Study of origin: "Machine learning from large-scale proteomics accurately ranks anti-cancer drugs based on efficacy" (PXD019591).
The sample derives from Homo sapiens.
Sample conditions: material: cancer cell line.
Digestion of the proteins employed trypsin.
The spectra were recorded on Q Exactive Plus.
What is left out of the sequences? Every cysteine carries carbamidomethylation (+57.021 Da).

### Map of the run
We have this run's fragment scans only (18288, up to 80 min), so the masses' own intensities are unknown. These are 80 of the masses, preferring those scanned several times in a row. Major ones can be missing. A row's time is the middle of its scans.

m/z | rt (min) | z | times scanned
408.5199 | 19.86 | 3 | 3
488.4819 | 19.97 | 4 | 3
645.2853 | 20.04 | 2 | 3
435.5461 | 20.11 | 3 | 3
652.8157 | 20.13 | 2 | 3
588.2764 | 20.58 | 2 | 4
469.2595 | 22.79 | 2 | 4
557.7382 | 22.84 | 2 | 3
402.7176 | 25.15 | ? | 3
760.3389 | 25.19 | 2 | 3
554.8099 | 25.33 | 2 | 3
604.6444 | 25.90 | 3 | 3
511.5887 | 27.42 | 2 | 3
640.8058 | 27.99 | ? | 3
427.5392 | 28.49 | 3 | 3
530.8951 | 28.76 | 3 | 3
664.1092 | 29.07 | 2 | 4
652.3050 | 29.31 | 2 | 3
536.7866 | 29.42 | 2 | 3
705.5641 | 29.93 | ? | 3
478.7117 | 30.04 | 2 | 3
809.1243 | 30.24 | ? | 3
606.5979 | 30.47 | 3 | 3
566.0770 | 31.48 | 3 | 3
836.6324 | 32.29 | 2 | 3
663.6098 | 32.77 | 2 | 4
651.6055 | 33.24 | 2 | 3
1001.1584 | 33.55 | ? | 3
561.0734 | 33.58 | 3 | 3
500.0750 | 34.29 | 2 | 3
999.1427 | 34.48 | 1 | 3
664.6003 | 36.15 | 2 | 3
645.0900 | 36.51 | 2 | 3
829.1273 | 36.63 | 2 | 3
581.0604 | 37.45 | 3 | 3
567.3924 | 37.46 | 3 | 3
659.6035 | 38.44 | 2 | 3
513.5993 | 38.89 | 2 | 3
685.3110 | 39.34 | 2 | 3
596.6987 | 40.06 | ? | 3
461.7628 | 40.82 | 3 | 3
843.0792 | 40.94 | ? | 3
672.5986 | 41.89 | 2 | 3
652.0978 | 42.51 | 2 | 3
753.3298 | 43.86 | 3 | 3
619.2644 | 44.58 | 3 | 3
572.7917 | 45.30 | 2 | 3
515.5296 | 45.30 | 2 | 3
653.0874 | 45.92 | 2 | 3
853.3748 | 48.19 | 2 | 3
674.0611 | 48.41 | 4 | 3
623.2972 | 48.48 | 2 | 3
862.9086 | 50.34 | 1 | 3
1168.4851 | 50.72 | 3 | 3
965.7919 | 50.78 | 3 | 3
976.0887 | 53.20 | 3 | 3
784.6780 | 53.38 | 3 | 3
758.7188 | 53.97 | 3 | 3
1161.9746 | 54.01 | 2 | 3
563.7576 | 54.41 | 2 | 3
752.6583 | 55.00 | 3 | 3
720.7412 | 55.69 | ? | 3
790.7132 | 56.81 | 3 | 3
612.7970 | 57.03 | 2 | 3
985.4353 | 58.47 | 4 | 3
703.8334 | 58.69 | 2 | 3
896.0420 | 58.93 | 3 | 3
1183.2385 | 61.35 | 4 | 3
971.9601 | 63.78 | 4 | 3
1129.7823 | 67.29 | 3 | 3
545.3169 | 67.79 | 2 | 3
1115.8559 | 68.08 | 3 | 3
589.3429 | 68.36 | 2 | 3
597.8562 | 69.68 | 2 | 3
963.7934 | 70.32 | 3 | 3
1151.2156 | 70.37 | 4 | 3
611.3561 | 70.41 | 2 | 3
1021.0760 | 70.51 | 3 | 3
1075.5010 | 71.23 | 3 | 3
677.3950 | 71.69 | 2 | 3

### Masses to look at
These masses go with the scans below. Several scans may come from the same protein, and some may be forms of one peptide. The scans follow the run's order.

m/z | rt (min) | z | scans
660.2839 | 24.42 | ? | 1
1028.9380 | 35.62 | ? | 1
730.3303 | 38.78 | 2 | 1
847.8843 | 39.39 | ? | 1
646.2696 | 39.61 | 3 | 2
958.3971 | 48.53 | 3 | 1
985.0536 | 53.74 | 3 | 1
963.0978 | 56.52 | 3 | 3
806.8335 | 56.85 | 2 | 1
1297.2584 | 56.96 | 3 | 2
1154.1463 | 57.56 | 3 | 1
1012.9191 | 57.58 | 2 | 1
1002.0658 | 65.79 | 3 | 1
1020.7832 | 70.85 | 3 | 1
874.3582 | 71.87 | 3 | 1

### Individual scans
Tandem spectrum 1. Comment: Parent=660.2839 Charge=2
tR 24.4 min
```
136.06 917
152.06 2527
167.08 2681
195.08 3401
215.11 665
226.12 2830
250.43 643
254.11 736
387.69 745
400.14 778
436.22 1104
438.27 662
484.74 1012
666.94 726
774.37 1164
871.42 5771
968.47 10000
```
Call: SS[Phospho]PPPPPSGSSSR, likely, 70% or S[Phospho]SPPPPPSGSSSR, unlikely, 20%
Too few site-determining ions to place the modification firmly.
From: Zinc finger protein 318 (ZNF318, Q5VUA4)
Fragment assignments under the best match: 436.22 = y4 | 774.37 = y8 | 387.69 = y8²⁺ | 871.42 = y9 +P | 968.47 = y10 +P | 484.74 = y10²⁺ | 254.11 = b3-H3PO4

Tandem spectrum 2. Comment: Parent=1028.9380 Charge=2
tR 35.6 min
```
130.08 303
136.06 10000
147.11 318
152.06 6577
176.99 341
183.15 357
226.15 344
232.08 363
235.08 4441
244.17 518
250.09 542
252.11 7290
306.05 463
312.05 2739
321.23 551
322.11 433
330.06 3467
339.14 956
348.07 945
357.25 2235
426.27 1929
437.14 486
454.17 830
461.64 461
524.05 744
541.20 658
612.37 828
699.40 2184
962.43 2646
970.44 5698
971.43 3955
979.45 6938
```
Call: NHSDSSTSESEVSSVS[Phospho]PLK, probable, 90% or NHSDSSTSESEVSS[Phospho]VSPLK, unlikely, 5%
Too few site-determining ions to place the modification firmly.
From: Serine/threonine-protein phosphatase 4 regulatory subunit 2 (PPP4R2, Q9NY27)
Fragment assignments under the best match: 147.11 = y1 +K | 357.25 = y3 +PL | 252.11 = b2 +NH | 339.14 = b3 +S | 454.17 = b4 +D | 541.20 = b5 +S | 130.08 = y1-NH3 | 426.27 = y4-H3PO4 | 612.37 = y6-H3PO4 | 699.40 = y7-H3PO4 | 235.08 = b2-NH3 | 322.11 = b3-NH3 | 437.14 = b4-NH3

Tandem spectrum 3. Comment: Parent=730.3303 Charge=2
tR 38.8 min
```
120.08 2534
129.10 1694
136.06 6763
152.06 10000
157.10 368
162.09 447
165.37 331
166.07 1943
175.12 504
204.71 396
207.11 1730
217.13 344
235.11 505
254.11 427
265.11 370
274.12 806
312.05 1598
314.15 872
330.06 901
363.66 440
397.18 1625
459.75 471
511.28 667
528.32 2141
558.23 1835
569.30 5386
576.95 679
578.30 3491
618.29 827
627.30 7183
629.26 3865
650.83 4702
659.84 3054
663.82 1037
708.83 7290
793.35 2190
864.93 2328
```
Call: no peptide assigned

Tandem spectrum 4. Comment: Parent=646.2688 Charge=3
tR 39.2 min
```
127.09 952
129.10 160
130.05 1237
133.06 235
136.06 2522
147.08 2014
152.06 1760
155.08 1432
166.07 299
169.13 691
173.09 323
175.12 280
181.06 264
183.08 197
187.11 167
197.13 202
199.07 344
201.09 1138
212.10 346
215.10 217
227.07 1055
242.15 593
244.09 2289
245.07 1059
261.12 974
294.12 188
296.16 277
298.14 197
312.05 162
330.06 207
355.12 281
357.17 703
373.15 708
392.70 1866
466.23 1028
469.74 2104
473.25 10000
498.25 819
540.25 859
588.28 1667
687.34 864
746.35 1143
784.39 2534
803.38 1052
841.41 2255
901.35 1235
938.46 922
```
Call: S[Phospho]HSQAS[Phospho]LAGPGPVDPSNR, likely, 65% or SHS[Phospho]QAS[Phospho]LAGPGPVDPSNR, unlikely, 25% or S[Phospho]HS[Phospho]QASLAGPGPVDPSNR, unlikely, 5%
Too few site-determining ions to place the modification firmly.
From: Cingulin (CGN, Q9P2M7)
Fragment assignments under the best match: 175.12 = y1 +R | 473.25 = y4 +PSN | 687.34 = y6 +VD | 784.39 = y7 +P | 392.70 = y7²⁺ | 841.41 = y8 +G | 938.46 = y9 +P | 469.74 = y9²⁺ | 498.25 = y10²⁺ +G | 294.12 = b3-H3PO4 | 901.35 = b9-H3PO4 | 127.09 = internal-GP-CO | 155.08 = internal-GP | 169.13 = internal-PV-CO | 187.11 = internal-VD-CO | 197.13 = internal-PV | 212.10 = internal-GPG | 215.10 = internal-VD | 242.15 = internal-LAG | 466.23 = internal-PGPVD

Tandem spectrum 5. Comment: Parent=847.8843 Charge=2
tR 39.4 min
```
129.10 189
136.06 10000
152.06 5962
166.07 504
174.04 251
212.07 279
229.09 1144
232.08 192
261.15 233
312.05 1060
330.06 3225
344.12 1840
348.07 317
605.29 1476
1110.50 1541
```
Call: NNDLQDNYLSEQNK, probable, 90%
From: Leucine zipper protein 1 (LUZP1, Q86V48)
Fragment assignments: 261.15 = y2 +NK | 605.29 = y5 +SEQ | 1110.50 = y9 | 229.09 = b2 +NN | 344.12 = b3 +D | 129.10 = y1-H2O | 212.07 = b2-NH3

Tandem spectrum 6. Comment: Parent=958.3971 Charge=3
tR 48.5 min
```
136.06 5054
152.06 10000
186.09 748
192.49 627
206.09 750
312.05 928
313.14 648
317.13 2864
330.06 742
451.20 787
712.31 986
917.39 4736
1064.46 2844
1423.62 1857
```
Call: MGQAGSTISNS[Phospho]HAQPFDFPDDNQNSK, unlikely, 15% or MGQAGSTIS[Phospho]NSHAQPFDFPDDNQNSK, unlikely, 15% or MGQAGS[Phospho]TISNSHAQPFDFPDDNQNSK, unlikely, 15% or MGQAGST[Phospho]ISNSHAQPFDFPDDNQNSK, unlikely, 10% or something else, possible, 45%
Too few site-determining ions to place the modification firmly.
From: Gap junction alpha-1 protein (GJA1, P17302), if the peptide is right
Fragment assignments under the best match: 917.39 = y8 | 1064.46 = y9 +F | 1423.62 = y12 +PFD | 712.31 = y12²⁺ | 317.13 = b3 +MGQ

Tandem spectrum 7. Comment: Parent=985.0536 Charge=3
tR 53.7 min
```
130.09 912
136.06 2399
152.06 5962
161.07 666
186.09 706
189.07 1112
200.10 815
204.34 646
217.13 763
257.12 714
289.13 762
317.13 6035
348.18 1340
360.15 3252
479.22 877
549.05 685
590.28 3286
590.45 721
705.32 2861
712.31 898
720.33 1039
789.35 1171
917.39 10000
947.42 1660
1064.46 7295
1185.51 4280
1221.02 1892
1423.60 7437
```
Call: MGQAGS[Phospho]TIS[Phospho]NSHAQPFDFPDDNQNSK, unlikely, 20% or MGQAGS[Phospho]TISNS[Phospho]HAQPFDFPDDNQNSK, unlikely, 20% or MGQAGSTIS[Phospho]NS[Phospho]HAQPFDFPDDNQNSK, unlikely, 15% or MGQAGS[Phospho]T[Phospho]ISNSHAQPFDFPDDNQNSK, unlikely, 10% or something else, unlikely, 35%
Too few site-determining ions to place the modification firmly.
From: Gap junction alpha-1 protein (GJA1, P17302), if the peptide is right
Fragment assignments under the best match: 348.18 = y3 +NSK | 590.28 = y5 +NQ | 705.32 = y6 +D | 917.39 = y8 +PD | 1064.46 = y9 +F | 1423.60 = y12 +PFD | 712.31 = y12²⁺ | 189.07 = b2 +MG | 317.13 = b3 +Q | 130.09 = y1-NH3 | 161.07 = a2 | 289.13 = a3 | 186.09 = internal-GQ | 200.10 = internal-QA | 257.12 = internal-GQA | 360.15 = internal-PFD

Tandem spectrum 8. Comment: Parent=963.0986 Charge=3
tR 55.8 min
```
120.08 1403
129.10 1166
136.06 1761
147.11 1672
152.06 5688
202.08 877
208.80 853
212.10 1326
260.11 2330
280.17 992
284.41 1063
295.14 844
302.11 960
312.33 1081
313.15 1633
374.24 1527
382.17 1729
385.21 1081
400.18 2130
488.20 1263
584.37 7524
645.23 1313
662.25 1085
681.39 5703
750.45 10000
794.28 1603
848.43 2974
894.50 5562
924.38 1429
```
Call: MQNNSSPSISPNTSFTSDGSPS[Phospho]PLGGIK, probable, 90%
From: 5'-3' exoribonuclease 2 (XRN2, Q9H0D6)
Fragment assignments: 147.11 = y1 +K | 374.24 = y4 +GGI | 584.37 = y6 +PL | 848.43 = y8 +PS[Phospho] | 260.11 = b2 +MQ | 488.20 = b4 +NN | 662.25 = b6 +SS | 129.10 = y1-H2O | 750.45 = y8-H3PO4 | 894.50 = y10-H3PO4 | 645.23 = b6-NH3 | 202.08 = internal-NS | 212.10 = internal-PN | 295.14 = internal-PNT-H2O | 313.15 = internal-PNT | 385.21 = internal-SPSI | 400.18 = internal-SPNT | 120.08 = immonium F

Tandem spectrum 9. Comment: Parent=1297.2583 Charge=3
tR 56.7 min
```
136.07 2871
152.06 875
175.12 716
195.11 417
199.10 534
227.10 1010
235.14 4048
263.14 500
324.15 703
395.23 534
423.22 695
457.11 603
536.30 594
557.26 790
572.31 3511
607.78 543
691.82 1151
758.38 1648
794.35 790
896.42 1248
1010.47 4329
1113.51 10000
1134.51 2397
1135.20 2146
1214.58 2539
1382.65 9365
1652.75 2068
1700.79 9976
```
Call: YVQPPEVIGPMRPEQFS[Phospho]DEVEPATPEEGEPATQR, possible, 60% or something else, possible, 40%
From: G antigen 5 (GAGE5, Q13069) (or a close relative), if the peptide is right
Fragment assignments: 175.12 = y1 +R | 572.31 = y5 | 758.38 = y7 +GE | 1113.51 = y10 +PEE | 557.26 = y10²⁺ | 607.78 = y11²⁺ +T | 1382.65 = y13 +PA | 263.14 = b2 +YV | 235.14 = a2 | 195.11 = internal-PP | 227.10 = internal-PE | 324.15 = internal-PPE | 423.22 = internal-PPEV | 536.30 = internal-PPEVI

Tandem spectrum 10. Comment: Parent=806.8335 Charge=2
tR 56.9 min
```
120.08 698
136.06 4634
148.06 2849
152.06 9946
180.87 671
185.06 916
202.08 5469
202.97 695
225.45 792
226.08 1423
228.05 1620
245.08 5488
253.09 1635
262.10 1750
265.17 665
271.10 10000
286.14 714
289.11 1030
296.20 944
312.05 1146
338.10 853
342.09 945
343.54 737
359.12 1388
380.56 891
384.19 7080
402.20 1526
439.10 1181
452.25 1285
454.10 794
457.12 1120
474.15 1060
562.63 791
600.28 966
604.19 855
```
Call: NSSLLSFDNEDENE, probable, 90%
From: Uncharacterized protein KIAA1143 (KIAA1143, Q96AT1)
Fragment assignments: 148.06 = y1 +E | 262.10 = y2 +N | 202.08 = b2 +NS | 289.11 = b3 +S | 402.20 = b4 +L | 245.08 = y2-NH3 | 185.06 = b2-NH3 | 271.10 = b3-H2O | 384.19 = b4-H2O | 359.12 = internal-DNE | 474.15 = internal-DNED | 120.08 = immonium F

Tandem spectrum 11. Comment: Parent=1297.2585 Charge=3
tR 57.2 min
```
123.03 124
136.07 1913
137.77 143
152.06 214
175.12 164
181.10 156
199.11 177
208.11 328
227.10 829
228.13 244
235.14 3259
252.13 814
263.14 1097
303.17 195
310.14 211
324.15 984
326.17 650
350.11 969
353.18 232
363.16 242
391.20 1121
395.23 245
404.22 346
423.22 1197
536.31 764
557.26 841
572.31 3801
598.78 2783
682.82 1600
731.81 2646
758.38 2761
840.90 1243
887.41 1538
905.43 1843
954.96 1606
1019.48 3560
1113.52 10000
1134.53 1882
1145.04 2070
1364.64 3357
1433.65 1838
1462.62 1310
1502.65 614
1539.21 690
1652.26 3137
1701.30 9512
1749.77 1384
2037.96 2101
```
Call: YVQPPEVIGPMRPEQFSDEVEPAT[Phospho]PEEGEPATQR, probable, 90%
From: G antigen 5 (GAGE5, Q13069) (or a close relative)
Fragment assignments: 175.12 = y1 +R | 303.17 = y2 +Q | 404.22 = y3 +T | 572.31 = y5 +PA | 758.38 = y7 +GE | 887.41 = y8 +E | 1113.52 = y10 +PE | 557.26 = y10²⁺ | 1462.62 = y13 +PAT[Phospho] | 731.81 = y13²⁺ | 263.14 = b2 +YV | 391.20 = b3 +Q | 598.78 = y11-H3PO4²⁺ | 1364.64 = y13-H3PO4 | 682.82 = y13-H3PO4²⁺ | 1433.65 = y26-H3PO4²⁺ | 1701.30 = y31-H3PO4²⁺ | 235.14 = a2 | 199.11 = internal-PE-CO | 227.10 = internal-PE | 228.13 = internal-VQ | 324.15 = internal-PPE | 326.17 = internal-PEV | 350.11 = internal-PAT[Phospho] | 363.16 = internal-QFS | 423.22 = internal-PPEV | 536.31 = internal-PPEVI | 136.07 = immonium Y

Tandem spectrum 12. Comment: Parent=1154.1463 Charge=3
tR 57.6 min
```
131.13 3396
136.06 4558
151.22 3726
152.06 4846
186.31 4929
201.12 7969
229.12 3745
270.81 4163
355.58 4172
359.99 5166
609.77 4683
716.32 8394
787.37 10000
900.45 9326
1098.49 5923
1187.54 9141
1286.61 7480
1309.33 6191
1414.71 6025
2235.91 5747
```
Call: DISEGGES[Phospho]PVVQS[Phospho]DEEEVQVDTALATSHTDR, unlikely, 35% or DIS[Phospho]EGGES[Phospho]PVVQSDEEEVQVDTALATSHTDR, unlikely, 20% or DIS[Phospho]EGGESPVVQS[Phospho]DEEEVQVDTALATSHTDR, unlikely, 5% or something else, possible, 40%
Too few site-determining ions to place the modification firmly.
From: Dysbindin (DTNBP1, Q96EV8), if the peptide is right
Fragment assignments under the best match: 716.32 = y6 | 787.37 = y7 +A | 900.45 = y8 +L | 1187.54 = y11 +DTA | 1286.61 = y12 +V | 1414.71 = y13 +Q | 229.12 = b2 +DI | 201.12 = a2

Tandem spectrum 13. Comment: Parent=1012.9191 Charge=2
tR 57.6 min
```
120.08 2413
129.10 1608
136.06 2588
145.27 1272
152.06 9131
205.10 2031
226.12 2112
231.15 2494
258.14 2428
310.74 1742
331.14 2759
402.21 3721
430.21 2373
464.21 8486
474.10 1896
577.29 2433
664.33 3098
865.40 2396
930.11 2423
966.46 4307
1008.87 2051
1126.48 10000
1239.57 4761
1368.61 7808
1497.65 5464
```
Call: GFGS[Phospho]VEELCTNSSLGMEK, confident, 99%
From: DNA excision repair protein ERCC-6-like (ERCC6L, Q2NKX8)
Fragment assignments: 464.21 = y4 | 577.29 = y5 +L | 664.33 = y6 +S | 865.40 = y8 +NS | 966.46 = y9 +T | 1126.48 = y10 +C | 1239.57 = y11 +L | 1368.61 = y12 +E | 1497.65 = y13 +E | 205.10 = b2 +GF | 129.10 = y1-H2O | 258.14 = y2-H2O | 331.14 = b4-H3PO4 | 430.21 = b5-H3PO4 | 120.08 = immonium F

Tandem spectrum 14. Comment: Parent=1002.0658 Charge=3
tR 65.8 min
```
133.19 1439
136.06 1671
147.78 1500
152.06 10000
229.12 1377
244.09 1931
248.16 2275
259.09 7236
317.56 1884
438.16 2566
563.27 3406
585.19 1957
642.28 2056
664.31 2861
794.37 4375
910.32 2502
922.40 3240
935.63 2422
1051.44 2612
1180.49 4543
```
Call: EQS[Phospho]ELDQDLDDVEEVEEEETGEETK, probable, 90%
From: Nucleosome assembly protein 1-like 1 (NAP1L1, P55209)
Fragment assignments: 248.16 = y2 +TK | 563.27 = y5 +GEE | 664.31 = y6 +T | 922.40 = y8 +EE | 1051.44 = y9 +E | 1180.49 = y10 +E | 910.32 = b7

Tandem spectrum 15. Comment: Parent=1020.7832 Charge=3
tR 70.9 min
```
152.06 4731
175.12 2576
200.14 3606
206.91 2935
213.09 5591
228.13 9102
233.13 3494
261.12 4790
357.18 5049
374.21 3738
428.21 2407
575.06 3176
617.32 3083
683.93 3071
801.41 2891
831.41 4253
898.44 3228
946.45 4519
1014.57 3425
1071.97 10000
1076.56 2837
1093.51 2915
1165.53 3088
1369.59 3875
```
Call: NLEAPYIPDVSS[Phospho]PSDTSNFDVDDDVLR, unlikely, 35% or NLEAPYIPDVSSPSDTS[Phospho]NFDVDDDVLR, unlikely, 20% or NLEAPYIPDVSSPSDT[Phospho]SNFDVDDDVLR, unlikely, 10% or NLEAPYIPDVS[Phospho]SPSDTSNFDVDDDVLR, unlikely, 10% or something else, unlikely, 25%
Too few site-determining ions to place the modification firmly.
From: Serine/threonine-protein kinase MRCK beta (CDC42BPB, Q9Y5S2), if the peptide is right
Fragment assignments under the best match: 175.12 = y1 +R | 617.32 = y5 | 831.41 = y7 +VD | 946.45 = y8 +D | 1093.51 = y9 +F | 228.13 = b2 +NL | 357.18 = b3 +E | 428.21 = b4 +A | 801.41 = b7 +PYI | 200.14 = a2 | 213.09 = internal-PD | 233.13 = internal-PY-CO | 261.12 = internal-PY | 374.21 = internal-PYI

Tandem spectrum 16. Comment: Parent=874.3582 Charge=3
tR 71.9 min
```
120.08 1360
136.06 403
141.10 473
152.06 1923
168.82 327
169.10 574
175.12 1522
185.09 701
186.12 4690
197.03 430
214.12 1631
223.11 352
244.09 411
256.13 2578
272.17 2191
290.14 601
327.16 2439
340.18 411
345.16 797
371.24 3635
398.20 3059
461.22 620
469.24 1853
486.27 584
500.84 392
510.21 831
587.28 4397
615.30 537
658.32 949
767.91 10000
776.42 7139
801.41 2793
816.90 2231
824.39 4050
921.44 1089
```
Call: NVMSAFGLTDDQVS[Phospho]GPPS[Phospho]APAEDR, possible, 50% or NVMS[Phospho]AFGLTDDQVSGPPS[Phospho]APAEDR, unlikely, 30% or NVMSAFGLT[Phospho]DDQVSGPPS[Phospho]APAEDR, unlikely, 10%
Too few site-determining ions to place the modification firmly.
From: Protein TFG (TFG, Q92734)
Fragment assignments under the best match: 175.12 = y1 +R | 290.14 = y2 +D | 587.28 = y5 +PAE | 658.32 = y6 +A | 510.21 = y9²⁺ +PPS[Phospho] | 214.12 = b2 +NV | 345.16 = b3 +M | 921.44 = b9 | 824.39 = y8-H3PO4 | 461.22 = y9-H3PO4²⁺ | 186.12 = a2 | 120.08 = immonium F

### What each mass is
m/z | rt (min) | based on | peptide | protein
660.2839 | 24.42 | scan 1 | SS[Phospho]PPPPPSGSSSR (site uncertain) | ZNF318
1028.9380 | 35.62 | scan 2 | NHSDSSTSESEVSSVS[Phospho]PLK (site uncertain) | PPP4R2
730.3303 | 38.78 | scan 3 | unlabelled | -
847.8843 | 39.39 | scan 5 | NNDLQDNYLSEQNK | LUZP1
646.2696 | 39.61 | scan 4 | S[Phospho]HSQAS[Phospho]LAGPGPVDPSNR (site uncertain) | CGN
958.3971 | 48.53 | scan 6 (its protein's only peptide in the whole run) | MGQAGSTISNS[Phospho]HAQPFDFPDDNQNSK (only a guess) | GJA1, if the peptide is right (rests on one peptide)
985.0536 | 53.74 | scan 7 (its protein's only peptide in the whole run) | MGQAGS[Phospho]TIS[Phospho]NSHAQPFDFPDDNQNSK (only a guess) | GJA1, if the peptide is right (rests on one peptide)
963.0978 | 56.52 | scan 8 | MQNNSSPSISPNTSFTSDGSPS[Phospho]PLGGIK | XRN2
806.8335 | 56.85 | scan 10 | NSSLLSFDNEDENE | KIAA1143
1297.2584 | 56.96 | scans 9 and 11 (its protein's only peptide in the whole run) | YVQPPEVIGPMRPEQFSDEVEPAT[Phospho]PEEGEPATQR | GAGE5 (or a close relative) (rests on one peptide)
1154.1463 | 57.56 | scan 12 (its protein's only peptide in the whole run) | DISEGGES[Phospho]PVVQS[Phospho]DEEEVQVDTALATSHTDR (only a guess) | DTNBP1, if the peptide is right (rests on one peptide)
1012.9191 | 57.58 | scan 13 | GFGS[Phospho]VEELCTNSSLGMEK | ERCC6L
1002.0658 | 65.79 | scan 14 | EQS[Phospho]ELDQDLDDVEEVEEEETGEETK | NAP1L1
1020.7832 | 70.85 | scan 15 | NLEAPYIPDVSS[Phospho]PSDTSNFDVDDDVLR (only a guess) | CDC42BPB, if the peptide is right
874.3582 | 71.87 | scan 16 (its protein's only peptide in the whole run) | NVMSAFGLTDDQVS[Phospho]GPPS[Phospho]APAEDR (site uncertain) | TFG (rests on one peptide)